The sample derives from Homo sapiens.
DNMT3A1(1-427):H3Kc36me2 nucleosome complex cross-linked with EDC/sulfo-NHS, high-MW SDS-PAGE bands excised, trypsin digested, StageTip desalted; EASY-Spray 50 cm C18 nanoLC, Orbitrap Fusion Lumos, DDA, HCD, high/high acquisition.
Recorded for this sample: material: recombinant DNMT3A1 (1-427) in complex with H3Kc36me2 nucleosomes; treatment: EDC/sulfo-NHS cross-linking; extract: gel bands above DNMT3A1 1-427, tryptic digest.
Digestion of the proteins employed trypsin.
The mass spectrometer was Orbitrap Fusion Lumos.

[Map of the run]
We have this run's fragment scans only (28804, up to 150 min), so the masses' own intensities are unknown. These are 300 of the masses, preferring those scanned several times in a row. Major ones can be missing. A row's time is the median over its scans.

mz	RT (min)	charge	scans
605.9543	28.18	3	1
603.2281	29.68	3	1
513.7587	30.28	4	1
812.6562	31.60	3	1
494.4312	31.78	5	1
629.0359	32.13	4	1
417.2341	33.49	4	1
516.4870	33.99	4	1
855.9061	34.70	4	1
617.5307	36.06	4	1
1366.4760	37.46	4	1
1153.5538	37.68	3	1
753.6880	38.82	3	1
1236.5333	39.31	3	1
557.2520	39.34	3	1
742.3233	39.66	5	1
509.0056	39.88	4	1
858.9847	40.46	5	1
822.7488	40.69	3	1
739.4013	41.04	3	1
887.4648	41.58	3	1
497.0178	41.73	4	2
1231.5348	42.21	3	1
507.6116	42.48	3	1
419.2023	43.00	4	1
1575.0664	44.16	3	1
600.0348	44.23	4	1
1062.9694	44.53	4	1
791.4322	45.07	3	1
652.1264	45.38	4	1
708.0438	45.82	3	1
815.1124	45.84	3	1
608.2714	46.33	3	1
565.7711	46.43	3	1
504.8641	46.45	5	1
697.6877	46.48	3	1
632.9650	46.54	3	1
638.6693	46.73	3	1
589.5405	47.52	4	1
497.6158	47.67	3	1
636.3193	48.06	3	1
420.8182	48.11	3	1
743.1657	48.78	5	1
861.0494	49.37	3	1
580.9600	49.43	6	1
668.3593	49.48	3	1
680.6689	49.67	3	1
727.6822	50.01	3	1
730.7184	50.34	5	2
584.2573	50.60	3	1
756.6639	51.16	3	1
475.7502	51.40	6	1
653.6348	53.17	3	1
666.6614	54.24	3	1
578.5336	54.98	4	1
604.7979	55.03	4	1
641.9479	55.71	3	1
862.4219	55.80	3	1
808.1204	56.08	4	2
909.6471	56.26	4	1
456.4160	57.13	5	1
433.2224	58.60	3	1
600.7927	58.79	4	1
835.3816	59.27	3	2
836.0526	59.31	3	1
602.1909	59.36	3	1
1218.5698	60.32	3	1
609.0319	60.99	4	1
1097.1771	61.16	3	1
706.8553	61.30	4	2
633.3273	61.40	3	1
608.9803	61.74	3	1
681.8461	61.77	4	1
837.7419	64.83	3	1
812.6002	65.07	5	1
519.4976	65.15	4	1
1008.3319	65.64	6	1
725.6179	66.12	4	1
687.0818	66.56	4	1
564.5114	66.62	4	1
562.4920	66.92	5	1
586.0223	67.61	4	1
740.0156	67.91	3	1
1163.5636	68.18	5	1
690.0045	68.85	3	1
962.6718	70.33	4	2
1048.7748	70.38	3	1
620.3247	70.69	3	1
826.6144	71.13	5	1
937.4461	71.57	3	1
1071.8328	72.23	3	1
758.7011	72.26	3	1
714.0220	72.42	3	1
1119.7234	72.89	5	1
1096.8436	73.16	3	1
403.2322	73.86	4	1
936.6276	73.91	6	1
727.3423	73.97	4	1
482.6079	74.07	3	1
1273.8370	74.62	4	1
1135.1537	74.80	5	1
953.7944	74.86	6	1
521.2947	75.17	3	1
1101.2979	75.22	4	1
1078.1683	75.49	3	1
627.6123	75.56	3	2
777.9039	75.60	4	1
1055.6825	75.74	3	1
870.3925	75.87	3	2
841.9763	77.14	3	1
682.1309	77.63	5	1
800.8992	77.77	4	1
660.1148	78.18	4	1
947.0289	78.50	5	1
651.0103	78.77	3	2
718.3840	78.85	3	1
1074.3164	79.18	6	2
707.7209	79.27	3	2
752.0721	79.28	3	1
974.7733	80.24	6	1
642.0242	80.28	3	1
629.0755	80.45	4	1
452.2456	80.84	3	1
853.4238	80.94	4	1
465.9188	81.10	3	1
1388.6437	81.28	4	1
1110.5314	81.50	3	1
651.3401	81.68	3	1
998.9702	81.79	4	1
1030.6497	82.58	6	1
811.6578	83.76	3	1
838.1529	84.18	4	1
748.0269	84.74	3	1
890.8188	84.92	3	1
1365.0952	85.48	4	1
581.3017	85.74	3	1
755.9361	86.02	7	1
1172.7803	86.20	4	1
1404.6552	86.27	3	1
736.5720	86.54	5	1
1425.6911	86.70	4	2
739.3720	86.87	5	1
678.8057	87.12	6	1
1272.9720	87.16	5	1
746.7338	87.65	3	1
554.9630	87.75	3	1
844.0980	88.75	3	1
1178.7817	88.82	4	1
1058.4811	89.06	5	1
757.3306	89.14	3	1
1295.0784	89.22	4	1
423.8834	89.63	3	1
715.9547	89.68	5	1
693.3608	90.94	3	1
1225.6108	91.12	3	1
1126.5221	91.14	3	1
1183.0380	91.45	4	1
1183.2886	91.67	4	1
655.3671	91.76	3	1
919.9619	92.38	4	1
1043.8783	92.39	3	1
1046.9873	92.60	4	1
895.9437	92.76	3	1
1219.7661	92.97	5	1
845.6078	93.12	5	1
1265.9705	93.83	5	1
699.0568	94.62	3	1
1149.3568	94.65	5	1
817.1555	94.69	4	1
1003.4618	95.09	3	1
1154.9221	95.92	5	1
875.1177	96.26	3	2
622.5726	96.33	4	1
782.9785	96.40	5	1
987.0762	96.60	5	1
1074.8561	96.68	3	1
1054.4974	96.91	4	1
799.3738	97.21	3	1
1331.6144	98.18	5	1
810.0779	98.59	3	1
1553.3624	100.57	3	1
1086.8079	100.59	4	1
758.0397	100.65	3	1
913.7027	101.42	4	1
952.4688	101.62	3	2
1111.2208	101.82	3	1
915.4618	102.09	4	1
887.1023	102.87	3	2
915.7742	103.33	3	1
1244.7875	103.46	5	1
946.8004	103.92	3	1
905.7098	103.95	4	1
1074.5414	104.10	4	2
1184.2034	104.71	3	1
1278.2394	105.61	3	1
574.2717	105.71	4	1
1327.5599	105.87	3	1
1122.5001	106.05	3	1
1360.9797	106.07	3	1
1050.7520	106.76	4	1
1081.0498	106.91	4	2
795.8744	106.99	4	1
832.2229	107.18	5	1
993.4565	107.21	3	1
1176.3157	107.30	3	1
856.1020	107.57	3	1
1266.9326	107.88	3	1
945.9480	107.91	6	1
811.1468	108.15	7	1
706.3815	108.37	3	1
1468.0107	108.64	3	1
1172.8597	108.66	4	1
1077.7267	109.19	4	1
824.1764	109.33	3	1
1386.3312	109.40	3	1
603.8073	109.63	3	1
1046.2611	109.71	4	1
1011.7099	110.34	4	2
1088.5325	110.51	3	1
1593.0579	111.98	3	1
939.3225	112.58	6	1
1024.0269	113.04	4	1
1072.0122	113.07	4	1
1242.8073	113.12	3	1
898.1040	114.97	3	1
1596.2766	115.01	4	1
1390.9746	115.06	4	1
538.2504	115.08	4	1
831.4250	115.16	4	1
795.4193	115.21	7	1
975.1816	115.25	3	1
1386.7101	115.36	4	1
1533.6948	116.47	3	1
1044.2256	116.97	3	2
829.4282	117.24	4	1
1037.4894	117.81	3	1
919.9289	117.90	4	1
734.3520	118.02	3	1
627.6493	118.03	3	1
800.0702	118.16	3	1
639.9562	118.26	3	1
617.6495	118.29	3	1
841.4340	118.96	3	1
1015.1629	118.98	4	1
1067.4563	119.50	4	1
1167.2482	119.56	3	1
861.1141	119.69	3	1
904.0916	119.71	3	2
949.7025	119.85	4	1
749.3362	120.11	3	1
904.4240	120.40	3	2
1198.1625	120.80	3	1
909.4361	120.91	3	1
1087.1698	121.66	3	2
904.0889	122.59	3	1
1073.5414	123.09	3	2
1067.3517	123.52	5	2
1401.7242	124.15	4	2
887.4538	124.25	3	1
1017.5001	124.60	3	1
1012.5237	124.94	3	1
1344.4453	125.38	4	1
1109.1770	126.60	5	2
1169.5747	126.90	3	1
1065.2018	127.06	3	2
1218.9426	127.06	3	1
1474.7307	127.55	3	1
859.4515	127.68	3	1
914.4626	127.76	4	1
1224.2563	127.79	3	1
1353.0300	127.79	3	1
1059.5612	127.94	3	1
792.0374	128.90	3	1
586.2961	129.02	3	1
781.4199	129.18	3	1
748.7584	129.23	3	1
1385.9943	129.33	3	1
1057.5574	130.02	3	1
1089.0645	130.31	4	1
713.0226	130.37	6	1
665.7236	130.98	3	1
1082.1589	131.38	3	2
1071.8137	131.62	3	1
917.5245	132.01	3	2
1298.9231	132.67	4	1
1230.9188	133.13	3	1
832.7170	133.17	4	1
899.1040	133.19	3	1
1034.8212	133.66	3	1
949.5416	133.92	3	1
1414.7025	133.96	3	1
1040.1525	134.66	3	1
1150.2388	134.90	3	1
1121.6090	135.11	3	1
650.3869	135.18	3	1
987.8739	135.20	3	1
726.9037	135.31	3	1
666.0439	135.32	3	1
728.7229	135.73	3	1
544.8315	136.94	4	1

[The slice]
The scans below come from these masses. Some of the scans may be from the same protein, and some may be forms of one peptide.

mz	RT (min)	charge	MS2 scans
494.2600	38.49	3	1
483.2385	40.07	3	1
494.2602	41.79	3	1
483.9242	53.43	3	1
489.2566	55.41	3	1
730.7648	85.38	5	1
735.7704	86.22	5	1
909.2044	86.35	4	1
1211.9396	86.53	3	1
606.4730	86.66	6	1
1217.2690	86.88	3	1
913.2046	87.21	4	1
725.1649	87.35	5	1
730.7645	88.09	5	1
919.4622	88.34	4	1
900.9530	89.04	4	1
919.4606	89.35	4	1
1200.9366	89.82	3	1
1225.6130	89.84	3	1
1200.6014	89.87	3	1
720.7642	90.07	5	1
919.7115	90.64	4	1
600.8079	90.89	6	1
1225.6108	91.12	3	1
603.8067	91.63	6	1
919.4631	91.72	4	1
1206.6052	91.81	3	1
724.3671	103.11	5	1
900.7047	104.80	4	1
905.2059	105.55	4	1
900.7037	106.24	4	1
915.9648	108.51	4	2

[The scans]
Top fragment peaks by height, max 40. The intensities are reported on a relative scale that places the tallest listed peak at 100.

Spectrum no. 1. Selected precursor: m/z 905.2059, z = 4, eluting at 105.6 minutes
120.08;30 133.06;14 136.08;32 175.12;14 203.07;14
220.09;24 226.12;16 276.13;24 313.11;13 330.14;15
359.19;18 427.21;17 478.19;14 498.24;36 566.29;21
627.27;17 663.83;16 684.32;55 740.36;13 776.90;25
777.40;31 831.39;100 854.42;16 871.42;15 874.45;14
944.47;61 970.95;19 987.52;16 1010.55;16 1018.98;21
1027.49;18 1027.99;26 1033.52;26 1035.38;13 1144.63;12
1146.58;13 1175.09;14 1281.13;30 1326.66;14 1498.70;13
Possible peptides:
* VTVEHPDKLEEKFPQVAATGDGPDIIFWAHDR (confidence 90%)
Peaks accounted for:
120.08  F immonium
175.12  y1
226.12  int PQ
427.21  y3
498.24  y4
566.29  b5
663.83  y11²⁺
684.32  y5
776.90  b13²⁺
777.40  b13²⁺ M+1
831.39  y6
854.42  b24³⁺
871.42  y16²⁺
944.47  y7
1033.52  y19²⁺
1146.58  b21²⁺
1175.09  b22²⁺
1281.13  b24²⁺
1326.66  y11
1498.70  y13

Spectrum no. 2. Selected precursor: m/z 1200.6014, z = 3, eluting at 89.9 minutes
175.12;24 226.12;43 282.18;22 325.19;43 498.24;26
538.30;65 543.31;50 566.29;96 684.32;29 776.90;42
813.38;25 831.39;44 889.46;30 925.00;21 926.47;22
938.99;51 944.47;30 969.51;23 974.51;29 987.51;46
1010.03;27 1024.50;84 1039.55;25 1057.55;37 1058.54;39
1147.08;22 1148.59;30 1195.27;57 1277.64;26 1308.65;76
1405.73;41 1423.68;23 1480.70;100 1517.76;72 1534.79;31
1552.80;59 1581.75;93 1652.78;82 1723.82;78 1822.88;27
Against scan 1, this peptide measures about 18.01 Da lighter. The peaks in common include that scan's b5, b13²⁺, y1, y4, y5, y6 and y7. Shifted by that mass, divided by the ion's charge: that scan's y11 to 1308.65, y13 to 1480.70, y19²⁺ to 1024.50.
Possible peptides:
* VTVEHPDKLEEKFPQVAATGDGPD(-18.01)IIFWAHDR (confidence 80%)
* another sequence or form (confidence 20%)
Peaks accounted for:
175.12  y1
226.12  int PQ
282.18  b3-H2O
325.19  int PQV
498.24  y4
538.30  a5
566.29  b5
684.32  y5
776.90  b13²⁺
813.38  y6-H2O
831.39  y6
889.46  b15²⁺
926.47  y7-H2O
938.99  b16²⁺
944.47  y7
974.51  b17²⁺
1010.03  b18²⁺
1024.50  y19²⁺
1039.55  y8-H2O
1057.55  y8
1148.59  b10
1277.64  b11
1308.65  y11
1405.73  b12
1423.68  y12
1480.70  y13
1517.76  y27²⁺
1534.79  b13-H2O
1552.80  b13
1581.75  y14
1652.78  y15
1723.82  y16
1822.88  y17

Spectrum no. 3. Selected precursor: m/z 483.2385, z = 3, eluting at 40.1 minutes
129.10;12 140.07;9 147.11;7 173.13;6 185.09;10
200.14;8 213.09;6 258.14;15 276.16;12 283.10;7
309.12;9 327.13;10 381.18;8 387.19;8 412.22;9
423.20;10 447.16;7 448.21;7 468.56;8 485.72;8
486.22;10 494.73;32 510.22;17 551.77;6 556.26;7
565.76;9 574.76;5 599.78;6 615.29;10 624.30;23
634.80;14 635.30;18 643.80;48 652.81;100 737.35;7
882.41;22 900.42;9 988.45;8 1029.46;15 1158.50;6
Possible peptides:
* VTVEHPDKLEEK plus an aluminium ion in place of three protons (+23.958 Da), site not determined (confidence 40%)
* another sequence or form (confidence 60%)
Peaks accounted for:
129.10  y1-H2O
147.11  y1
173.13  a2
258.14  y2-H2O
276.16  y2
387.19  y3-H2O
565.76  y9-H2O²⁺
574.76  y9²⁺
615.29  y10-H2O²⁺
624.30  y10²⁺
882.41  y7

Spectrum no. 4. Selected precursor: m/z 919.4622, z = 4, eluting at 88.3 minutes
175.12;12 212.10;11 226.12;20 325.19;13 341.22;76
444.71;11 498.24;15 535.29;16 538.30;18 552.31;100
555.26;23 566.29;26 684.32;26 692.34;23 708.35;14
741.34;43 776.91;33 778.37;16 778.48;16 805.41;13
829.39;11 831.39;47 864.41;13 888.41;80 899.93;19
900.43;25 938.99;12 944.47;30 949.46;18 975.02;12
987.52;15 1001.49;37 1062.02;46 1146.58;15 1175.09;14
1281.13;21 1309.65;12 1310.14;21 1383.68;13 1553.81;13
Possible peptides:
* VTVEHPDKLEEKFPQVAATGDGPDIIFWAH(+57.02)DR (confidence 20%)
* VTVEHPDKLEEKFPQVAATGDGPDIIFWAHD(+57.02)R (confidence 15%)
* another sequence or form (confidence 65%)
The peaks do not settle the modification site.
Peaks accounted for, taking the likeliest candidate:
175.12  y1
226.12  int PQ
325.19  int PQV
444.71  y6²⁺
538.30  a5
555.26  y4
566.29  b5
692.34  y11²⁺
708.35  y19³⁺
741.34  y5
776.91  b13²⁺
778.37  b7
864.41  y15²⁺
888.41  y6
899.93  y16²⁺
900.43  y16²⁺ M+1
938.99  b16²⁺
949.46  y17²⁺
1001.49  y7
1062.02  y19²⁺
1146.58  b21²⁺
1175.09  b22²⁺
1281.13  b24²⁺
1309.65  y10-NH3
1383.68  y11

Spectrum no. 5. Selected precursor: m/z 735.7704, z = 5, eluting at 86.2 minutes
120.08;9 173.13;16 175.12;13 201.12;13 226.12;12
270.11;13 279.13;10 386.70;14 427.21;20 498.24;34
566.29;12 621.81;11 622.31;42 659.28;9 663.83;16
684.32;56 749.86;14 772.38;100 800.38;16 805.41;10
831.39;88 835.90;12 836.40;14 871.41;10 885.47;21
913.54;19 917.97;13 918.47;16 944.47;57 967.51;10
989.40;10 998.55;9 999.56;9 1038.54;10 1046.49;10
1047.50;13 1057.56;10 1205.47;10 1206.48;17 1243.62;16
Possible peptides:
* VTVEHPDKLEEK(+57.02)FPQVAATGDGPDIIFWAHDR (confidence 25%)
* VTVEHPDK(+57.02)LEEKFPQVAATGDGPDIIFWAHDR (confidence 25%)
* VTVEHPD(+57.02)KLEEKFPQVAATGDGPDIIFWAHDR (confidence 10%)
* VTVEHPDKLEE(+57.02)KFPQVAATGDGPDIIFWAHDR (confidence 10%)
* another sequence or form (confidence 30%)
The peaks do not settle the modification site.
Peaks accounted for, taking the likeliest candidate:
120.08  F immonium
173.13  a2
175.12  y1
201.12  b2
226.12  int PQ
270.11  int DGP
427.21  y3
498.24  y4
566.29  b5
663.83  y11²⁺
684.32  y5
749.86  y13²⁺
800.38  y14²⁺
805.41  b13²⁺
831.39  y6
835.90  y15²⁺
836.40  y15²⁺ M+1
871.41  y16²⁺
917.97  b15²⁺
918.47  b15²⁺ M+1
944.47  y7
967.51  b16²⁺
1038.54  b18²⁺
1057.56  y8
1243.62  b23-NH3²⁺

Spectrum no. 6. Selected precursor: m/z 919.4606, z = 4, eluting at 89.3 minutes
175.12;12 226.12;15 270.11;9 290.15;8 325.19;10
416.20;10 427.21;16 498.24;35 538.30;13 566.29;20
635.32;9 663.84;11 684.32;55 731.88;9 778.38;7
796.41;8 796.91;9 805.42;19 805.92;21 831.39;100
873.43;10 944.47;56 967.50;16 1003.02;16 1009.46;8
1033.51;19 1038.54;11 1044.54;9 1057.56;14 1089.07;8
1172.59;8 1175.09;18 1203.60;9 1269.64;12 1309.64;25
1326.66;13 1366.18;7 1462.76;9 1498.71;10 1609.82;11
Possible peptides:
* VTVEHPDKLEEK(+57.02)FPQVAATGDGPDIIFWAHDR (confidence 25%)
* VTVEHPDK(+57.02)LEEKFPQVAATGDGPDIIFWAHDR (confidence 25%)
* VTVEHPDKLEE(+57.02)KFPQVAATGDGPDIIFWAHDR (confidence 10%)
* VTVEHPDKLE(+57.02)EKFPQVAATGDGPDIIFWAHDR (confidence 10%)
* another sequence or form (confidence 30%)
The peaks do not settle the modification site.
Peaks accounted for, taking the likeliest candidate:
175.12  y1
226.12  int PQ
270.11  int DGP
290.15  y2
325.19  int PQV
416.20  y6²⁺
427.21  y3
498.24  y4
538.30  a5
566.29  b5
635.32  y10²⁺
663.84  y11²⁺
684.32  y5
731.88  b12²⁺
778.38  b7
796.41  b13-H2O²⁺
796.91  b13-NH3²⁺
805.42  b13²⁺
805.92  b13²⁺ M+1
831.39  y6
873.43  b24³⁺
944.47  y7
967.50  b16²⁺
1003.02  b17²⁺
1033.51  y19²⁺
1038.54  b18²⁺
1057.56  y8
1089.07  b19²⁺
1172.59  y9
1175.09  b21²⁺
1203.60  b22²⁺
1269.64  y10
1309.64  b24²⁺
1326.66  y11
1366.18  b25²⁺
1462.76  b12
1498.71  y13
1609.82  b13

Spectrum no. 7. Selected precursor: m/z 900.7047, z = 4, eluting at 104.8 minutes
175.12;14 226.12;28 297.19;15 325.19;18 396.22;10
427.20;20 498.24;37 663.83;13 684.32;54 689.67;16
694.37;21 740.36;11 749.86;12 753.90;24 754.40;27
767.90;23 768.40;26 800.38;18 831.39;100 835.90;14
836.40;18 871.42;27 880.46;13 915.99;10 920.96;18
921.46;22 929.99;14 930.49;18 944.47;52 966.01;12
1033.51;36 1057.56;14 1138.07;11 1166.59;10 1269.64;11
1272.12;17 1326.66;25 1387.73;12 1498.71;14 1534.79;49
Possible peptides:
* VTVE(-18.01)HPDKLEEKFPQVAATGDGPDIIFWAHDR (confidence 15%)
* VTVEHPDKLE(-18.01)EKFPQVAATGDGPDIIFWAHDR (confidence 15%)
* VTVEHPDKLEE(-18.01)KFPQVAATGDGPDIIFWAHDR (confidence 15%)
* VTVEHPD(-18.01)KLEEKFPQVAATGDGPDIIFWAHDR (confidence 15%)
* another sequence or form (confidence 40%)
The peaks do not settle the modification site.
Peaks accounted for, taking the likeliest candidate:
175.12  y1
226.12  int PQ
325.19  int PQV
396.22  int PQVA
427.20  y3
498.24  y4
663.83  y11²⁺
684.32  y5
694.37  b12²⁺
749.86  y13²⁺
767.90  b13²⁺
768.40  b13²⁺ M+1
800.38  y14²⁺
831.39  y6
835.90  y15²⁺
836.40  y15²⁺ M+1
871.42  y16²⁺
880.46  b15²⁺
920.96  y17²⁺
921.46  y17²⁺ M+1
929.99  b16²⁺
930.49  b16²⁺ M+1
944.47  y7
1033.51  y19²⁺
1057.56  y8
1269.64  y10
1272.12  b24²⁺
1326.66  y11
1387.73  b12
1498.71  y13
1534.79  b13

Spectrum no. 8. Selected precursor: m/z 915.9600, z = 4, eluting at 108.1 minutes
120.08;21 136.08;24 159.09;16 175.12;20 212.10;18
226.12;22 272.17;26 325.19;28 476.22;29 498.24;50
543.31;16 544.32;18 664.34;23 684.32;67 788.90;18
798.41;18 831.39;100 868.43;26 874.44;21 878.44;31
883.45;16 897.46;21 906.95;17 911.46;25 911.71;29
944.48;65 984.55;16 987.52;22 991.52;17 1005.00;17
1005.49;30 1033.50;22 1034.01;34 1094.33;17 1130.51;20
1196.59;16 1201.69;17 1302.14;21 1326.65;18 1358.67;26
Possible peptides:
* VTVEHPDK(+42.01)LEEKFPQVAATGDGPDIIFWAHDR at M+1 (confidence 40%)
* VTVEHPDKLEEK(+42.01)FPQVAATGDGPDIIFWAHDR at M+1 (confidence 30%)
* (+42.01)-VTVEHPDKLEEKFPQVAATGDGPDIIFWAHDR at M+1 (confidence 20%)
The peaks do not settle the modification site.
Peaks accounted for, taking the likeliest candidate:
120.08  F immonium
159.09  W immonium
175.12  y1
226.12  int PQ
325.19  int PQV
498.24  y4
684.32  y5
788.90  b13-H2O²⁺
831.39  y6
868.43  b24³⁺
911.46  prec-NH3⁴⁺
911.71  prec-NH3⁴⁺ M+1
944.48  y7
1033.50  y19²⁺
1034.01  y19²⁺ M+1
1302.14  b24²⁺
1326.65  y11
1358.67  b25²⁺

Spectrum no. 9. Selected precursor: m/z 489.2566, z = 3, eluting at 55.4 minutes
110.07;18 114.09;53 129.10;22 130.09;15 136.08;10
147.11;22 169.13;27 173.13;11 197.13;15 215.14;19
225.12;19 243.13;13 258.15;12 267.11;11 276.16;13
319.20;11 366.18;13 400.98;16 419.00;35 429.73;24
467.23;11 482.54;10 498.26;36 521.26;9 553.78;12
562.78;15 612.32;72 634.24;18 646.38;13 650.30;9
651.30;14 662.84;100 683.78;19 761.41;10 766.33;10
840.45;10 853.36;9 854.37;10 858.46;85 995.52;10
Possible peptides:
* (+42.01)-VTVEHPDKLEEK (confidence 85%)
* another sequence or form (confidence 15%)
Peaks accounted for:
110.07  H immonium
114.09  a1
129.10  y1-H2O
130.09  y1-NH3
147.11  y1
215.14  a2
225.12  b2-H2O
243.13  b2
258.15  y2-H2O
267.11  int EH
276.16  y2
366.18  int VEH
429.73  y7²⁺
467.23  int TVEH
498.26  y8²⁺
553.78  y9-H2O²⁺
562.78  y9²⁺
612.32  y10²⁺
646.38  y5
662.84  y11²⁺
761.41  y6
840.45  y7-H2O
858.46  y7
995.52  y8

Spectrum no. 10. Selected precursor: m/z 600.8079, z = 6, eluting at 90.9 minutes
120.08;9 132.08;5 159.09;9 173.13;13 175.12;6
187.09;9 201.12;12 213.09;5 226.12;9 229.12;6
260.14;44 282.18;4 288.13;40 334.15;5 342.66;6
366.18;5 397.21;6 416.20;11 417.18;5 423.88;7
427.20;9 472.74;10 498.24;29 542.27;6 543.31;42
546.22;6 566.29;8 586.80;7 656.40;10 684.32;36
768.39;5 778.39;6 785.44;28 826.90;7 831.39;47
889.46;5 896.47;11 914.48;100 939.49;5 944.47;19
Possible peptides:
* VTVEHPDKLEEKFPQVAATGD(-18.01)GPDIIFWAHDR (confidence 15%)
* VTVEHPDKLEEKFPQVAAT(-18.01)GDGPDIIFWAHDR (confidence 10%)
* VTVEHPDKLEEKFPQVAATGDGPD(-18.01)IIFWAHDR (confidence 10%)
* another sequence or form (confidence 65%)
The peaks do not settle the modification site.
Peaks accounted for, taking the likeliest candidate:
120.08  F immonium
159.09  W immonium
173.13  a2
175.12  y1
201.12  b2
213.09  int PD
226.12  int PQ
229.12  int VE
282.18  b3-H2O
334.15  y5-NH3²⁺
342.66  y5²⁺
366.18  int VEH
416.20  y6²⁺
423.88  y10³⁺
427.20  y3
472.74  y7²⁺
498.24  y4
566.29  b5
586.80  y9²⁺
684.32  y5
768.39  b13-NH3²⁺
826.90  y15²⁺
831.39  y6
889.46  b15²⁺
944.47  y7

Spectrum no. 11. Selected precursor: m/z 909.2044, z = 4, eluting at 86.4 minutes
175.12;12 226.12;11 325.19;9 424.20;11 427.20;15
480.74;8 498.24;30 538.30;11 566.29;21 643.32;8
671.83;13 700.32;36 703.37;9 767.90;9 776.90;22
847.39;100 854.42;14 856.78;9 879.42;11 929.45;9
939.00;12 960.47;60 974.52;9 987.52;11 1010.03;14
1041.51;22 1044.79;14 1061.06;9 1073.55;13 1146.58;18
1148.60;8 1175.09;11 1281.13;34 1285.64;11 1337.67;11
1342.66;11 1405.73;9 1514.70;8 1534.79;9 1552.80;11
Against scan 1, the neutral mass is about 15.99 Da heavier. Recurring here: scan 1's b13²⁺, b21²⁺, b22²⁺, b24²⁺, b24³⁺, y1, y3 and y4. Shifted by that mass, divided by the ion's charge: scan 1's y5 to 700.32, y6 to 847.39, y7 to 960.47, y11 to 1342.66, y11²⁺ to 671.83.
Possible peptides:
* VTVEHPDKLEEKFPQVAATGDGPDIIFW(+15.99)AHDR (confidence 90%)
Peaks accounted for:
175.12  y1
226.12  int PQ
325.19  int PQV
424.20  y6²⁺
427.20  y3
480.74  y7²⁺
498.24  y4
538.30  a5
566.29  b5
643.32  y10²⁺
671.83  y11²⁺
700.32  y5
703.37  b12²⁺
767.90  b13-H2O²⁺
776.90  b13²⁺
847.39  y6
854.42  b24³⁺
879.42  y16²⁺
939.00  b16²⁺
960.47  y7
974.52  b17²⁺
1010.03  b18²⁺
1041.51  y19²⁺
1073.55  y8
1146.58  b21²⁺
1148.60  b10
1175.09  b22²⁺
1281.13  b24²⁺
1285.64  y10
1337.67  b25²⁺
1342.66  y11
1405.73  b12
1514.70  y13
1534.79  b13-H2O
1552.80  b13

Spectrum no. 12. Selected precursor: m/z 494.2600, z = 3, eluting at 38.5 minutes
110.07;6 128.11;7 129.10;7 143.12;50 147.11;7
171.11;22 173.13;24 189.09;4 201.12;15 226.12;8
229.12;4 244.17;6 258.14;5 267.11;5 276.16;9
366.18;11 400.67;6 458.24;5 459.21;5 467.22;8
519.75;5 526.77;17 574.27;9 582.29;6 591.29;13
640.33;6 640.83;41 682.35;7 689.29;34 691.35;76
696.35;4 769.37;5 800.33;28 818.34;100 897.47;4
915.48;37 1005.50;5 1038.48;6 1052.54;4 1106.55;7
Possible peptides:
* VTVEHPDK(+57.02)LEEK (confidence 40%)
* VTVEHPD(+57.02)KLEEK (confidence 15%)
* VTVEHPDKLE(+57.02)EK (confidence 15%)
* another sequence or form (confidence 30%)
The peaks do not settle the modification site.
Peaks accounted for, taking the likeliest candidate:
110.07  H immonium
129.10  y1-H2O
147.11  y1
173.13  a2
201.12  b2
229.12  int VE
258.14  y2-H2O
267.11  int EH
276.16  y2
366.18  int VEH
458.24  y7²⁺
467.22  int TVEH
526.77  y8²⁺
582.29  y9-H2O²⁺
591.29  y9²⁺
640.33  int PDK(+57.02)LE
640.83  y10²⁺
682.35  y11-H2O²⁺
691.35  y11²⁺
769.37  int PDK(+57.02)LEE
897.47  y7-H2O
915.48  y7
1052.54  y8

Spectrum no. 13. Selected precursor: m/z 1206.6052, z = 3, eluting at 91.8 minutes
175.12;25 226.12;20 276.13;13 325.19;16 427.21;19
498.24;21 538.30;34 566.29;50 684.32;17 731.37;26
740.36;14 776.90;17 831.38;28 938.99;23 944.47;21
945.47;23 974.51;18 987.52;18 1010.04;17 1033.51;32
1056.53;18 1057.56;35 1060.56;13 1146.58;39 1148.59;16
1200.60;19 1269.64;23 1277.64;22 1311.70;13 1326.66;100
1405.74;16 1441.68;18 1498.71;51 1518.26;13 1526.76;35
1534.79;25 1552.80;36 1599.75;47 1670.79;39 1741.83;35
The same neutral mass as scan 1, in a different charge state, but 14 min earlier. Shared peaks include scan 1's y3, y4, y5, y6, y7, y11, y13 and y19²⁺.
Possible peptides:
* VTVEHPDKLEEKFPQVAATGDGPDIIFWAHDR (confidence 99%)
Peaks accounted for:
175.12  y1
226.12  int PQ
325.19  int PQV
427.21  y3
498.24  y4
538.30  a5
566.29  b5
684.32  y5
776.90  b13²⁺
831.38  y6
938.99  b16²⁺
944.47  y7
945.47  y7 M+1
974.51  b17²⁺
1010.04  b18²⁺
1033.51  y19²⁺
1057.56  y8
1060.56  b19²⁺
1146.58  b21²⁺
1148.59  b10
1200.60  prec-H2O³⁺
1269.64  y10
1277.64  b11
1326.66  y11
1405.74  b12
1441.68  y12
1498.71  y13
1518.26  y27-NH3²⁺
1526.76  y27²⁺
1534.79  b13-H2O
1552.80  b13
1599.75  y14
1670.79  y15
1741.83  y16

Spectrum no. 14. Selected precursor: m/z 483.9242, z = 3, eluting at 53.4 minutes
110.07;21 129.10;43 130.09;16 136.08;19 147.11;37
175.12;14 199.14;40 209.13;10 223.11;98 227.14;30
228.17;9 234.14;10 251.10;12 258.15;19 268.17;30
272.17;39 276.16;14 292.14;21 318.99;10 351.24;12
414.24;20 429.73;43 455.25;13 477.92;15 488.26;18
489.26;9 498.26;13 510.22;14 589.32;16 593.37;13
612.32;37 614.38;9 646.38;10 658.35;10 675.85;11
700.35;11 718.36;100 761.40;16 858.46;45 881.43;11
Relative to scan 9, this peptide measures about 16.00 Da lighter. Recurring here: scan 9's y1, y2, y5, y6, y7, y7²⁺, y8²⁺ and y10²⁺. Moved by the same mass: scan 9's b2 to 227.14.
Possible peptides:
* (+26.02)-VTVEHPDKLEEK (confidence 75%)
* another sequence or form (confidence 25%)
Peaks accounted for:
110.07  H immonium
129.10  y1-H2O
130.09  y1-NH3
147.11  y1
199.14  a2
209.13  b2-H2O
227.14  b2
258.15  y2-H2O
276.16  y2
429.73  y7²⁺
455.25  b4
477.92  prec-H2O³⁺
489.26  y8-H2O²⁺
498.26  y8²⁺
612.32  y10²⁺
646.38  y5
761.40  y6
858.46  y7

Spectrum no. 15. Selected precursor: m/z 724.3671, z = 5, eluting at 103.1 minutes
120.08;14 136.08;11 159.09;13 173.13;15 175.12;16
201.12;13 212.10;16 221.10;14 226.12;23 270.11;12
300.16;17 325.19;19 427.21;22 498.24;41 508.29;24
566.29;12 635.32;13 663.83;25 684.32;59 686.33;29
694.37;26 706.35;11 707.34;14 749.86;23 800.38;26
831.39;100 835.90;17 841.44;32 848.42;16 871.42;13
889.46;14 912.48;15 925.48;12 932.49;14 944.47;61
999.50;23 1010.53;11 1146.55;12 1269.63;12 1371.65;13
Same neutral mass as scan 1, in a different charge state, but 2 min earlier. Shared peaks include scan 1's y1, y3, y4, y5, y6, y7, y11²⁺ and y16²⁺.
Possible peptides:
* VTVEHPDKLEEKFPQVAATGDGPDIIFWAHDR (confidence 90%)
Peaks accounted for:
120.08  F immonium
159.09  W immonium
173.13  a2
175.12  y1
201.12  b2
226.12  int PQ
270.11  int DGP
325.19  int PQV
427.21  y3
498.24  y4
566.29  b5
635.32  y10²⁺
663.83  y11²⁺
684.32  y5
694.37  b12-H2O²⁺
749.86  y13²⁺
800.38  y14²⁺
831.39  y6
835.90  y15²⁺
871.42  y16²⁺
889.46  b15²⁺
944.47  y7
1269.63  y10

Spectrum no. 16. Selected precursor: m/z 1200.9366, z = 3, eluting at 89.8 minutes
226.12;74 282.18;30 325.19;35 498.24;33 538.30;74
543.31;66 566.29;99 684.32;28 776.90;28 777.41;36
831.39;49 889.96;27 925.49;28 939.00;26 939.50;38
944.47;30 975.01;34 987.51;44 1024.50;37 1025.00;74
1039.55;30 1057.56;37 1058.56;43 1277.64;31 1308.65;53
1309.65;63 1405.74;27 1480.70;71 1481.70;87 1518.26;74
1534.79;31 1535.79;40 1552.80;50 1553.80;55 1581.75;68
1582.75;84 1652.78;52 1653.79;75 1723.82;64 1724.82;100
Possible peptides: none found

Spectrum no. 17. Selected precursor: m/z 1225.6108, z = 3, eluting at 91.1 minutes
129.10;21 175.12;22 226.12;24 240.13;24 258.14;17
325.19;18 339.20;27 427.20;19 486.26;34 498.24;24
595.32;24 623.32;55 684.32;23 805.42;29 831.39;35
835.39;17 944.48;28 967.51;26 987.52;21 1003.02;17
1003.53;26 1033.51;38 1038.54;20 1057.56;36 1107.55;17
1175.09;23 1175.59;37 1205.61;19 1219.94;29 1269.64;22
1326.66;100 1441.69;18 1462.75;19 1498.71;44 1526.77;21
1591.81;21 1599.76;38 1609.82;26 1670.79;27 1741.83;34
Compared with scan 15, this peptide measures about 57.01 Da heavier. Shared peaks include that scan's y1, y3, y4, y5, y6, y7 and y10. Moved by the same mass: that scan's b5 to 623.32.
Possible peptides:
* (+57.02)-VTVEHPDKLEEKFPQVAATGDGPDIIFWAHDR (confidence 70%)
* another sequence or form (confidence 30%)
Peaks accounted for:
129.10  a1
175.12  y1
226.12  int PQ
240.13  b2-H2O
258.14  b2
325.19  int PQV
339.20  b3-H2O
427.20  y3
486.26  b4
498.24  y4
595.32  a5
623.32  b5
684.32  y5
805.42  b13²⁺
831.39  y6
835.39  b7
944.48  y7
967.51  b16²⁺
1003.02  b17²⁺
1003.53  b17²⁺ M+1
1033.51  y19²⁺
1038.54  b18²⁺
1057.56  y8
1175.09  b21²⁺
1175.59  b21²⁺ M+1
1205.61  b10
1219.94  prec-NH3³⁺
1269.64  y10
1326.66  y11
1441.69  y12
1462.75  b12
1498.71  y13
1526.77  y27²⁺
1591.81  b13-H2O
1599.76  y14
1609.82  b13
1670.79  y15
1741.83  y16

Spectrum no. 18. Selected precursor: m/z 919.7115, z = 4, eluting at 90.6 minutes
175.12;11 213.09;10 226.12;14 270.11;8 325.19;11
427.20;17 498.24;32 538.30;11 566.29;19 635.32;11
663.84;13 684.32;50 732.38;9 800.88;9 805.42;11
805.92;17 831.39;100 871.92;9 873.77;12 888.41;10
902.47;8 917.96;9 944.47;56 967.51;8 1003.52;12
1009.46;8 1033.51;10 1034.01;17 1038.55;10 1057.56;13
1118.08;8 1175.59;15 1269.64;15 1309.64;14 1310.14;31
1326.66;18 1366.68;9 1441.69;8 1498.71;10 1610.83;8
Possible peptides:
* VTVEHPDKLEEK(+58.01)FPQVAATGDGPDIIFWAHDR (confidence 20%)
* VTVEHPDK(+58.01)LEEKFPQVAATGDGPDIIFWAHDR (confidence 20%)
* another sequence or form (confidence 60%)
The peaks do not settle the modification site.
Peaks accounted for, taking the likeliest candidate:
175.12  y1
213.09  int PD
226.12  int PQ
270.11  int DGP
325.19  int PQV
427.20  y3
498.24  y4
538.30  a5
566.29  b5
635.32  y10²⁺
663.84  y11²⁺
684.32  y5
732.38  b12²⁺
805.92  b13²⁺
831.39  y6
873.77  b24³⁺
944.47  y7
1003.52  b17²⁺
1033.51  y19²⁺
1034.01  y19²⁺ M+1
1057.56  y8
1118.08  b20²⁺
1175.59  b21²⁺
1269.64  y10
1309.64  y11-NH3
1310.14  b24²⁺
1326.66  y11
1366.68  b25²⁺
1441.69  y12
1498.71  y13
1610.83  b13

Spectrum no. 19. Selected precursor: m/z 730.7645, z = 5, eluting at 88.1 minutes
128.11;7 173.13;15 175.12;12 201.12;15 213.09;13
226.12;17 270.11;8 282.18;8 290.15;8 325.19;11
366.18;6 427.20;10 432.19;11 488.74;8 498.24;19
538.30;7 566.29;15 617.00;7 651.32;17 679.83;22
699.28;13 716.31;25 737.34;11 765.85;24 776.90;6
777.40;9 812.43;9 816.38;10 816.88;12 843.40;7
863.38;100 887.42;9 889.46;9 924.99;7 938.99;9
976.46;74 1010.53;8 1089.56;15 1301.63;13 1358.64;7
Relative to scan 15, the neutral mass is about 31.99 Da heavier. The peaks in common include scan 15's b2, b5, b15²⁺, y1, y3 and y4. Moved by the same mass, divided by the ion's charge: scan 15's y5 to 716.31, y6 to 863.38, y7 to 976.46, y10 to 1301.63, y10²⁺ to 651.32.
Possible peptides:
* VTVEHPDKLEEKFPQVAATGDGPDIIFW(+31.99)AHDR (confidence 90%)
Peaks accounted for:
173.13  a2
175.12  y1
201.12  b2
213.09  int PD
226.12  int PQ
270.11  int DGP
282.18  b3-H2O
290.15  y2
325.19  int PQV
366.18  int VEH
427.20  y3
432.19  y6²⁺
488.74  y7²⁺
498.24  y4
538.30  a5
566.29  b5
651.32  y10²⁺
679.83  y11²⁺
699.28  y5-NH3
716.31  y5
737.34  y12²⁺
765.85  y13²⁺
776.90  b13²⁺
777.40  b13²⁺ M+1
816.38  y14²⁺
816.88  y14²⁺ M+1
863.38  y6
887.42  y16²⁺
889.46  b15²⁺
938.99  b16²⁺
976.46  y7
1089.56  y8
1301.63  y10
1358.64  y11

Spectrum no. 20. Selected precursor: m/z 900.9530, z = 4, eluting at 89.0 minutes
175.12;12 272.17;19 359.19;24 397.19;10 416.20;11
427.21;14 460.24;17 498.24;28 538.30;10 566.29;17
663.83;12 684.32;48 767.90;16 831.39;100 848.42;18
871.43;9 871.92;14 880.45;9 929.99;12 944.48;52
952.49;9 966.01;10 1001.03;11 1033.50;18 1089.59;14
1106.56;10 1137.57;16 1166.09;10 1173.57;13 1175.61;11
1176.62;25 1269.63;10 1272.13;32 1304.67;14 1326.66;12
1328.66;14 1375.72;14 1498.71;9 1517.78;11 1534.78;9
Possible peptides: not identified

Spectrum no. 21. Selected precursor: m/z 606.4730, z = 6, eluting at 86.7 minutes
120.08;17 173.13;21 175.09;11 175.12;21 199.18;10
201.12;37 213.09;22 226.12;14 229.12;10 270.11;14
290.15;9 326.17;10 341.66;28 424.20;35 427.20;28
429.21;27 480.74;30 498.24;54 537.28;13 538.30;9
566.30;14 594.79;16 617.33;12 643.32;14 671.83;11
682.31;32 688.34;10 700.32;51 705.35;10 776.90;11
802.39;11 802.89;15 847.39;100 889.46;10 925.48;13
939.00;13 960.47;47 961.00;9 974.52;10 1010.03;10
The same neutral mass as scan 11, in a different charge state and at about the same time. Recurring here: that scan's y4, y5, y6, y6²⁺, y7, y7²⁺, y10²⁺ and y11²⁺.
Possible peptides:
* VTVEHPDKLEEKFPQVAATGDGPDIIFW(+15.99)AHDR (confidence 90%)
Peaks accounted for:
120.08  F immonium
173.13  a2
175.12  y1
201.12  b2
213.09  int PD
226.12  int PQ
229.12  int VE
270.11  int DGP
290.15  y2
326.17  int PDI
341.66  y5-H2O²⁺
424.20  y6²⁺
427.20  y3
429.21  y10³⁺
480.74  y7²⁺
498.24  y4
537.28  y8²⁺
538.30  a5
566.30  b5
594.79  y9²⁺
643.32  y10²⁺
671.83  y11²⁺
682.31  y5-H2O
700.32  y5
776.90  b13²⁺
847.39  y6
889.46  b15²⁺
939.00  b16²⁺
960.47  y7
974.52  b17²⁺
1010.03  b18²⁺

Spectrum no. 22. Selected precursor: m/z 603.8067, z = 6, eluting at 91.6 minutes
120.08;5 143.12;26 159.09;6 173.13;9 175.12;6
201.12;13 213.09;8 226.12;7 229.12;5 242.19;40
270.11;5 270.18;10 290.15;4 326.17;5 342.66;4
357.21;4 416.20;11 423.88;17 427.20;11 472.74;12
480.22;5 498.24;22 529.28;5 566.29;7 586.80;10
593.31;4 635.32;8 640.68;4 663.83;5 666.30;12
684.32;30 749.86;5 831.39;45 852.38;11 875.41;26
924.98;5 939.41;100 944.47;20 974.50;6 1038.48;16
The same neutral mass as scan 1, at another charge, but 14 min earlier. Recurring here: that scan's b5, y1, y3, y4, y5, y6, y7 and y11²⁺.
Possible peptides:
* VTVEHPDKLEEKFPQVAATGDGPDIIFWAHDR (confidence 99%)
Peaks accounted for:
120.08  F immonium
159.09  W immonium
173.13  a2
175.12  y1
201.12  b2
213.09  int PD
226.12  int PQ
229.12  int VE
242.19  int KL
270.11  int DGP
290.15  y2
326.17  int PDI
342.66  y5²⁺
357.21  int DKL
416.20  y6²⁺
423.88  y10³⁺
427.20  y3
472.74  y7²⁺
498.24  y4
529.28  y8²⁺
566.29  b5
586.80  y9²⁺
593.31  b15³⁺
635.32  y10²⁺
663.83  y11²⁺
684.32  y5
749.86  y13²⁺
831.39  y6
944.47  y7

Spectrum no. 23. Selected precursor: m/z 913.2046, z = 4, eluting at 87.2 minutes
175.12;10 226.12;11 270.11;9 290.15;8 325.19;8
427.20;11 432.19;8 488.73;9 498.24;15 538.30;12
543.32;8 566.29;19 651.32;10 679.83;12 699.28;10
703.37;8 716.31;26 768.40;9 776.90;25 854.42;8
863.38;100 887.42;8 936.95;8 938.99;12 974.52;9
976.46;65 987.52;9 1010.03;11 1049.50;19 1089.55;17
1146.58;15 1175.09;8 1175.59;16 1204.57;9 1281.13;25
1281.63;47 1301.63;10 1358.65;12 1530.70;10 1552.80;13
Same neutral mass as scan 19, at another charge. The peaks in common include that scan's y7, y7²⁺, y8, y10, y10²⁺, y11, y11²⁺ and y16²⁺.
Possible peptides:
* VTVEHPDKLEEKFPQVAATGDGPDIIFW(+31.99)AHDR (confidence 90%)
Peaks accounted for:
175.12  y1
226.12  int PQ
270.11  int DGP
290.15  y2
325.19  int PQV
427.20  y3
432.19  y6²⁺
488.73  y7²⁺
498.24  y4
538.30  a5
566.29  b5
651.32  y10²⁺
679.83  y11²⁺
699.28  y5-NH3
703.37  b12²⁺
716.31  y5
776.90  b13²⁺
854.42  b24³⁺
863.38  y6
887.42  y16²⁺
936.95  y17²⁺
938.99  b16²⁺
974.52  b17²⁺
976.46  y7
1010.03  b18²⁺
1049.50  y19²⁺
1089.55  y8
1146.58  b21²⁺
1175.09  b22²⁺
1175.59  b22²⁺ M+1
1204.57  y9
1281.13  b24²⁺
1281.63  b24²⁺ M+1
1301.63  y10
1358.65  y11
1530.70  y13
1552.80  b13

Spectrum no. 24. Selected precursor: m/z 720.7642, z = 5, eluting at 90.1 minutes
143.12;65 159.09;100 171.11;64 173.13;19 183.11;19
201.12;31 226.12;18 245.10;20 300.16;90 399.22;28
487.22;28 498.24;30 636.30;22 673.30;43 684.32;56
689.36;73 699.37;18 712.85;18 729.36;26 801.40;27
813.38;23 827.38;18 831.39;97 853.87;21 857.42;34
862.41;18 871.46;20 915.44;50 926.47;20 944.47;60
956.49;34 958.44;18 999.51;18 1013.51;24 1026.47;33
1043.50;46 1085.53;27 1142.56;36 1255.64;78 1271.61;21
Possible peptides:
* VTVEHPDKLEEKFPQVAATGD(-18.01)GPDIIFWAHDR (confidence 10%)
* VTVEHPDKLEEKFPQVAATGDGPD(-18.01)IIFWAHDR (confidence 10%)
* VTVEHPDKLEEKFPQVAAT(-18.01)GDGPDIIFWAHDR (confidence 10%)
* another sequence or form (confidence 70%)
The peaks do not settle the modification site.
Peaks accounted for, taking the likeliest candidate:
159.09  W immonium
173.13  a2
183.11  b2-H2O
201.12  b2
498.24  y4
684.32  y5
813.38  y6-H2O
831.39  y6
862.41  y16²⁺
926.47  y7-H2O
944.47  y7
1142.56  b31³⁺

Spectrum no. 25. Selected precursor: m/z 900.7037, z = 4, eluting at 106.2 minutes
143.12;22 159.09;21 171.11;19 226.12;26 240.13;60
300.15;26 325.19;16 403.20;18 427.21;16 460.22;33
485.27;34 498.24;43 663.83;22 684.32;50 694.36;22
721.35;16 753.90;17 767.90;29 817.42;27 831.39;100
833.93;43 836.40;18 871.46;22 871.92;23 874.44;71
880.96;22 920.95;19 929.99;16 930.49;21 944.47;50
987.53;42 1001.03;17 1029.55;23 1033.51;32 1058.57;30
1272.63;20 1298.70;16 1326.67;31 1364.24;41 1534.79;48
Possible peptides:
* VTVE(-18.01)HPDKLEEKFPQVAATGDGPDIIFWAHDR (confidence 10%)
* VTVEHPDKLE(-18.01)EKFPQVAATGDGPDIIFWAHDR (confidence 10%)
* VTVEHPDKLEE(-18.01)KFPQVAATGDGPDIIFWAHDR (confidence 10%)
* VTVEHPD(-18.01)KLEEKFPQVAATGDGPDIIFWAHDR (confidence 5%)
* another sequence or form (confidence 65%)
The peaks do not settle the modification site.
Peaks accounted for, taking the likeliest candidate:
143.12  int VA-CO
159.09  W immonium
171.11  int VA
226.12  int PQ
325.19  int PQV
427.21  y3
498.24  y4
663.83  y11²⁺
684.32  y5
694.36  b12²⁺
721.35  y12²⁺
767.90  b13²⁺
831.39  y6
871.46  b15-H2O²⁺
920.95  y17²⁺
929.99  b16²⁺
930.49  b16²⁺ M+1
944.47  y7
1001.03  b18²⁺
1033.51  y19²⁺
1326.67  y11
1534.79  b13

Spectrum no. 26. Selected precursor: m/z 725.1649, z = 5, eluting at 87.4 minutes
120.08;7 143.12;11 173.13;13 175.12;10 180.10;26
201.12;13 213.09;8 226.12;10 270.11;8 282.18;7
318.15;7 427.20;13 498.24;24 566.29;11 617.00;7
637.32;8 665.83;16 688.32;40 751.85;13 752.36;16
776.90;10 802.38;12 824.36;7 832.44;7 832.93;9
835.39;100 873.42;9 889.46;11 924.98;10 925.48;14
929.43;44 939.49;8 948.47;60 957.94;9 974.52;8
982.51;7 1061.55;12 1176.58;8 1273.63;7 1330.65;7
Against scan 15, this peptide measures about 3.99 Da heavier. Recurring here: scan 15's b2, b5, b15²⁺, y1, y3 and y4. Shifted by that mass, divided by the ion's charge: scan 15's y5 to 688.32, y6 to 835.39, y7 to 948.47, y10 to 1273.63, y10²⁺ to 637.32.
Possible peptides:
* VTVEHPDKLEEKFPQVAATGDGPDIIFW(+3.99)AHDR (confidence 90%)
Peaks accounted for:
120.08  F immonium
173.13  a2
175.12  y1
201.12  b2
213.09  int PD
226.12  int PQ
270.11  int DGP
282.18  b3-H2O
427.20  y3
498.24  y4
566.29  b5
637.32  y10²⁺
665.83  y11²⁺
688.32  y5
751.85  y13²⁺
752.36  y13²⁺ M+1
776.90  b13²⁺
802.38  y14²⁺
835.39  y6
873.42  y16²⁺
889.46  b15²⁺
948.47  y7
974.52  b17²⁺
1061.55  y8
1176.58  y9
1273.63  y10
1330.65  y11

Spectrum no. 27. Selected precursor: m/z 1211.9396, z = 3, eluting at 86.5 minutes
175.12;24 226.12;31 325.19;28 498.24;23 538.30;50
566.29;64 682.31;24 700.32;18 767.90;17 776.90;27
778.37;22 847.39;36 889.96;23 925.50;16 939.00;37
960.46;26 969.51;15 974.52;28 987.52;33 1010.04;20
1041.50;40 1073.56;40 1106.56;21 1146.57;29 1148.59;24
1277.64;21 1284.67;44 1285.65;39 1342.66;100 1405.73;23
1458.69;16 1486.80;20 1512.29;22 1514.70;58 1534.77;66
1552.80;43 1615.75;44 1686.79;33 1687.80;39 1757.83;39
The same neutral mass as scan 21, in a different charge state and at about the same time. The peaks in common include scan 21's b16²⁺, b17²⁺, b18²⁺, y1, y4, y5, y6 and y7.
Possible peptides:
* VTVEHPDKLEEKFPQVAATGDGPDIIFW(+15.99)AHDR (confidence 90%)
Peaks accounted for:
175.12  y1
226.12  int PQ
325.19  int PQV
498.24  y4
538.30  a5
566.29  b5
682.31  y5-H2O
700.32  y5
767.90  b13-H2O²⁺
776.90  b13²⁺
778.37  b7
847.39  y6
939.00  b16²⁺
960.46  y7
974.52  b17²⁺
1010.04  b18²⁺
1041.50  y19²⁺
1073.56  y8
1146.57  b21²⁺
1148.59  b10
1277.64  b11
1285.65  y10
1342.66  y11
1405.73  b12
1514.70  y13
1534.77  y27²⁺
1552.80  b13
1615.75  y14
1686.79  y15
1687.80  y15 M+1
1757.83  y16

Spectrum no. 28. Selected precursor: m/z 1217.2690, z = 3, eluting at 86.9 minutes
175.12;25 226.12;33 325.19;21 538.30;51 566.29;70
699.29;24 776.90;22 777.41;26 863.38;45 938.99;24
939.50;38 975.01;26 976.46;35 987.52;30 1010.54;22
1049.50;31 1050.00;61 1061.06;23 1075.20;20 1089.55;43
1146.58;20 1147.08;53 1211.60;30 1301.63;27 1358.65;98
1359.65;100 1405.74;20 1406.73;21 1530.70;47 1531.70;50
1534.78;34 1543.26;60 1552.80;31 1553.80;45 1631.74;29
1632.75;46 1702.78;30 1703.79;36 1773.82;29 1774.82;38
Possible peptides:
* VTVEHPDKLEEKFPQVAATGDGPDIIFW(+31.99)AHDR (confidence 35%)
* another sequence or form (confidence 65%)
Peaks accounted for:
175.12  y1
226.12  int PQ
325.19  int PQV
538.30  a5
566.29  b5
699.29  y5-NH3
776.90  b13²⁺
777.41  b13²⁺ M+1
863.38  y6
938.99  b16²⁺
939.50  b16²⁺ M+1
976.46  y7
1049.50  y19²⁺
1050.00  y19²⁺ M+1
1089.55  y8
1146.58  b21²⁺
1147.08  b21²⁺ M+1
1211.60  prec-NH3³⁺
1301.63  y10
1358.65  y11
1359.65  y11 M+1
1405.74  b12
1406.73  b12 M+1
1530.70  y13
1531.70  y13 M+1
1534.78  b13-H2O
1552.80  b13
1553.80  b13 M+1
1631.74  y14
1632.75  y14 M+1
1702.78  y15
1703.79  y15 M+1
1773.82  y16
1774.82  y16 M+1

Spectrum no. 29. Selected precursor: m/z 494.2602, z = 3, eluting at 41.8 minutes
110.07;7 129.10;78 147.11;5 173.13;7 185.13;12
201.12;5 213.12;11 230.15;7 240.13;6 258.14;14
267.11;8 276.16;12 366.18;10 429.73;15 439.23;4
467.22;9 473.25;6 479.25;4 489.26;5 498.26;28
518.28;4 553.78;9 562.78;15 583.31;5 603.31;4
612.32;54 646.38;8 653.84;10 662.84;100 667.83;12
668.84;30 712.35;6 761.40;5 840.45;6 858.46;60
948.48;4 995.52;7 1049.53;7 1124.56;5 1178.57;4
Compared with scan 9, the neutral mass is about 15.01 Da heavier. The peaks in common include that scan's y6, y7, y7²⁺, y8, y8²⁺, y9²⁺, y10²⁺ and y11²⁺. Shifted by that mass: that scan's b2 to 258.14.
Possible peptides:
* (+57.02)-VTVEHPDKLEEK (confidence 85%)
* another sequence or form (confidence 15%)
Peaks accounted for:
110.07  H immonium
129.10  a1
147.11  y1
173.13  int TV-CO
201.12  int TV
230.15  a2
240.13  b2-H2O
258.14  b2
267.11  int EH
276.16  y2
366.18  int VEH
429.73  y7²⁺
467.22  int TVEH
489.26  y8-H2O²⁺
498.26  y8²⁺
518.28  y4
553.78  y9-H2O²⁺
562.78  y9²⁺
583.31  int PDKLE
603.31  b10²⁺
612.32  y10²⁺
646.38  y5
653.84  y11-H2O²⁺
662.84  y11²⁺
667.83  b11²⁺
712.35  int PDKLEE
761.40  y6
840.45  y7-H2O
858.46  y7
995.52  y8
1124.56  y9

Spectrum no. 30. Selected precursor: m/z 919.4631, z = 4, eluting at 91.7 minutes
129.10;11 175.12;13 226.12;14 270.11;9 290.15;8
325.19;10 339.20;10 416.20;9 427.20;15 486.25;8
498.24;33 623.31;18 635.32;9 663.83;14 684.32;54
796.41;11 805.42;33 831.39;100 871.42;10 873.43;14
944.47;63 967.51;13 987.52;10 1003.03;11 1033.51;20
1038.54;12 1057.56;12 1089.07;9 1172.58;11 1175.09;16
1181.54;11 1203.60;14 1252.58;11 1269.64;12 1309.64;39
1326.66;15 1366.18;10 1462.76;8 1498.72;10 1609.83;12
Relative to scan 15, the neutral mass is about 57.02 Da heavier. Recurring here: scan 15's y4, y5, y6, y7, y10, y10²⁺, y11²⁺ and y16²⁺. Moved by the same mass: that scan's b5 to 623.31.
Possible peptides:
* (+57.02)-VTVEHPDKLEEKFPQVAATGDGPDIIFWAHDR (confidence 55%)
* VTVE(+57.02)HPDKLEEKFPQVAATGDGPDIIFWAHDR (confidence 5%)
* another sequence or form (confidence 40%)
The peaks do not settle the modification site.
Peaks accounted for, taking the likeliest candidate:
129.10  a1
175.12  y1
226.12  int PQ
270.11  int DGP
290.15  y2
325.19  int PQV
339.20  b3-H2O
416.20  y6²⁺
427.20  y3
486.25  b4
498.24  y4
623.31  b5
635.32  y10²⁺
663.83  y11²⁺
684.32  y5
796.41  b13-H2O²⁺
805.42  b13²⁺
831.39  y6
871.42  y16²⁺
873.43  b24³⁺
944.47  y7
967.51  b16²⁺
1003.03  b17²⁺
1033.51  y19²⁺
1038.54  b18²⁺
1057.56  y8
1089.07  b19²⁺
1172.58  y9
1175.09  b21²⁺
1203.60  b22²⁺
1269.64  y10
1309.64  b24²⁺
1326.66  y11
1366.18  b25²⁺
1462.76  b12
1498.72  y13
1609.83  b13

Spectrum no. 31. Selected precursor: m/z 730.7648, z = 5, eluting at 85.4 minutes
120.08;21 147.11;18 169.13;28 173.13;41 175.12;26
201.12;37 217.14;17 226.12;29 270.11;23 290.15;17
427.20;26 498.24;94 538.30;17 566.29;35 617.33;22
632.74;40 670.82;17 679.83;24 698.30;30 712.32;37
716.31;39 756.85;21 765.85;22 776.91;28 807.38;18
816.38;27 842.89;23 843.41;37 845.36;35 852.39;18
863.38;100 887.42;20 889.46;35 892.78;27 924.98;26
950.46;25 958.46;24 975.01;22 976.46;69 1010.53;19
Possible peptides:
* VTVEHPDKLEEKFPQVAATGDGPDIIFW(+31.99)AHDR (confidence 40%)
* another sequence or form (confidence 60%)
Peaks accounted for:
120.08  F immonium
173.13  a2
175.12  y1
201.12  b2
226.12  int PQ
270.11  int DGP
290.15  y2
427.20  y3
498.24  y4
538.30  a5
566.29  b5
670.82  y11-H2O²⁺
679.83  y11²⁺
698.30  y5-H2O
716.31  y5
756.85  y13-H2O²⁺
765.85  y13²⁺
776.91  b13²⁺
807.38  y14-H2O²⁺
816.38  y14²⁺
842.89  y15-H2O²⁺
845.36  y6-H2O
863.38  y6
887.42  y16²⁺
889.46  b15²⁺
958.46  y7-H2O
976.46  y7

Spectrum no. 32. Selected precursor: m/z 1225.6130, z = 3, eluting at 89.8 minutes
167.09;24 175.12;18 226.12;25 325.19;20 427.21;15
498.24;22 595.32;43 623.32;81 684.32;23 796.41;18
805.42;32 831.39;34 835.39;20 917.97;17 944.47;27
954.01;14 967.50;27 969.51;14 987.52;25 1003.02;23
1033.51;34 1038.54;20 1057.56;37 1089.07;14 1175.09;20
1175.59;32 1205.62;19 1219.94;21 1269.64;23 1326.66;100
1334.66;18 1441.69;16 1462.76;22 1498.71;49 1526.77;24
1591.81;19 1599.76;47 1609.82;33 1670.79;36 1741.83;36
Possible peptides:
* (+57.02)-VTVEHPDKLEEKFPQVAATGDGPDIIFWAHDR (confidence 25%)
* VTVEH(+57.02)PDKLEEKFPQVAATGDGPDIIFWAHDR (confidence 25%)
* VTVE(+57.02)HPDKLEEKFPQVAATGDGPDIIFWAHDR (confidence 20%)
* another sequence or form (confidence 30%)
The peaks do not settle the modification site.
Peaks accounted for, taking the likeliest candidate:
175.12  y1
226.12  int PQ
325.19  int PQV
427.21  y3
498.24  y4
595.32  a5
623.32  b5
684.32  y5
796.41  b13-H2O²⁺
805.42  b13²⁺
831.39  y6
835.39  b7
917.97  b15²⁺
944.47  y7
967.50  b16²⁺
1003.02  b17²⁺
1033.51  y19²⁺
1038.54  b18²⁺
1057.56  y8
1089.07  b19²⁺
1175.09  b21²⁺
1175.59  b21²⁺ M+1
1205.62  b10
1219.94  prec-NH3³⁺
1269.64  y10
1326.66  y11
1334.66  b11
1441.69  y12
1462.76  b12
1498.71  y13
1526.77  y27²⁺
1591.81  b13-H2O
1599.76  y14
1609.82  b13
1670.79  y15
1741.83  y16

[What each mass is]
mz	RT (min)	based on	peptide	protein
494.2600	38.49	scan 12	VTVEHPDK(+57.02)LEEK (only a guess)	malE, if the peptide is right
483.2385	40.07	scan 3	VTVEHPDKLEEK plus an aluminium ion in place of three protons (+23.958 Da), site not determined (only a guess)	malE, if the peptide is right
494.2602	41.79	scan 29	(+57.02)-VTVEHPDKLEEK	malE
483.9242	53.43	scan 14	(+26.02)-VTVEHPDKLEEK (uncertain)	malE, if the peptide is right
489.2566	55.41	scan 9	(+42.01)-VTVEHPDKLEEK	malE
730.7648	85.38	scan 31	VTVEHPDKLEEKFPQVAATGDGPDIIFW(+31.99)AHDR (only a guess)	malE, if the peptide is right
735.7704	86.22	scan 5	VTVEHPDKLEEK(+57.02)FPQVAATGDGPDIIFWAHDR (only a guess)	malE, if the peptide is right
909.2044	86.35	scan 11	VTVEHPDKLEEKFPQVAATGDGPDIIFW(+15.99)AHDR	malE
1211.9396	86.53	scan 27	VTVEHPDKLEEKFPQVAATGDGPDIIFW(+15.99)AHDR	malE
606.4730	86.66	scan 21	VTVEHPDKLEEKFPQVAATGDGPDIIFW(+15.99)AHDR	malE
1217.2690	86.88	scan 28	VTVEHPDKLEEKFPQVAATGDGPDIIFW(+31.99)AHDR (only a guess)	malE, if the peptide is right
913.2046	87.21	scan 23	VTVEHPDKLEEKFPQVAATGDGPDIIFW(+31.99)AHDR	malE
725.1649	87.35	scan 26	VTVEHPDKLEEKFPQVAATGDGPDIIFW(+3.99)AHDR	malE
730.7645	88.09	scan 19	VTVEHPDKLEEKFPQVAATGDGPDIIFW(+31.99)AHDR	malE
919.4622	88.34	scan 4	VTVEHPDKLEEKFPQVAATGDGPDIIFWAH(+57.02)DR (only a guess)	malE, if the peptide is right
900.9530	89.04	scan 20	unassigned	-
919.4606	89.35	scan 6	VTVEHPDKLEEK(+57.02)FPQVAATGDGPDIIFWAHDR (only a guess)	malE, if the peptide is right
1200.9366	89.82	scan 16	unassigned	-
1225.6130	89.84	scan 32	(+57.02)-VTVEHPDKLEEKFPQVAATGDGPDIIFWAHDR (only a guess)	malE, if the peptide is right
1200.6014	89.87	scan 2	VTVEHPDKLEEKFPQVAATGDGPD(-18.01)IIFWAHDR (uncertain)	malE, if the peptide is right
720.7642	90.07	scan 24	VTVEHPDKLEEKFPQVAATGD(-18.01)GPDIIFWAHDR (only a guess)	malE, if the peptide is right
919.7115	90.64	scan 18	VTVEHPDKLEEK(+58.01)FPQVAATGDGPDIIFWAHDR (only a guess)	malE, if the peptide is right
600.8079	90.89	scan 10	VTVEHPDKLEEKFPQVAATGD(-18.01)GPDIIFWAHDR (only a guess)	malE, if the peptide is right
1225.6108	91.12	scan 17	(+57.02)-VTVEHPDKLEEKFPQVAATGDGPDIIFWAHDR (uncertain)	malE, if the peptide is right
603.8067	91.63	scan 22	VTVEHPDKLEEKFPQVAATGDGPDIIFWAHDR	malE
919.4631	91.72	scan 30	(+57.02)-VTVEHPDKLEEKFPQVAATGDGPDIIFWAHDR (uncertain)	malE, if the peptide is right
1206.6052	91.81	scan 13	VTVEHPDKLEEKFPQVAATGDGPDIIFWAHDR	malE
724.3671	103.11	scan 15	VTVEHPDKLEEKFPQVAATGDGPDIIFWAHDR	malE
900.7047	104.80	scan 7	VTVE(-18.01)HPDKLEEKFPQVAATGDGPDIIFWAHDR (only a guess)	malE, if the peptide is right
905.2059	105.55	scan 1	VTVEHPDKLEEKFPQVAATGDGPDIIFWAHDR	malE
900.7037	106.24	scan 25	VTVE(-18.01)HPDKLEEKFPQVAATGDGPDIIFWAHDR (only a guess)	malE, if the peptide is right
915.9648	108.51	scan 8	VTVEHPDK(+42.01)LEEKFPQVAATGDGPDIIFWAHDR at M+1 (site uncertain)	malE

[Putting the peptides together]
- Scans 1, 8, 9, 11, 13, 15, 19, 21, 22, 23, 26, 27 and 29: 2 peptides of Maltose/maltodextrin-binding periplasmic protein (malE, P0AEX9, Escherichia coli). These scans cover residues 61-92 of its 396 residues. Scans 2, 3, 4, 5, 6, 7, 10, 12, 14, 17, 18, 24, 25, 28, 30, 31 and 32 may belong here too.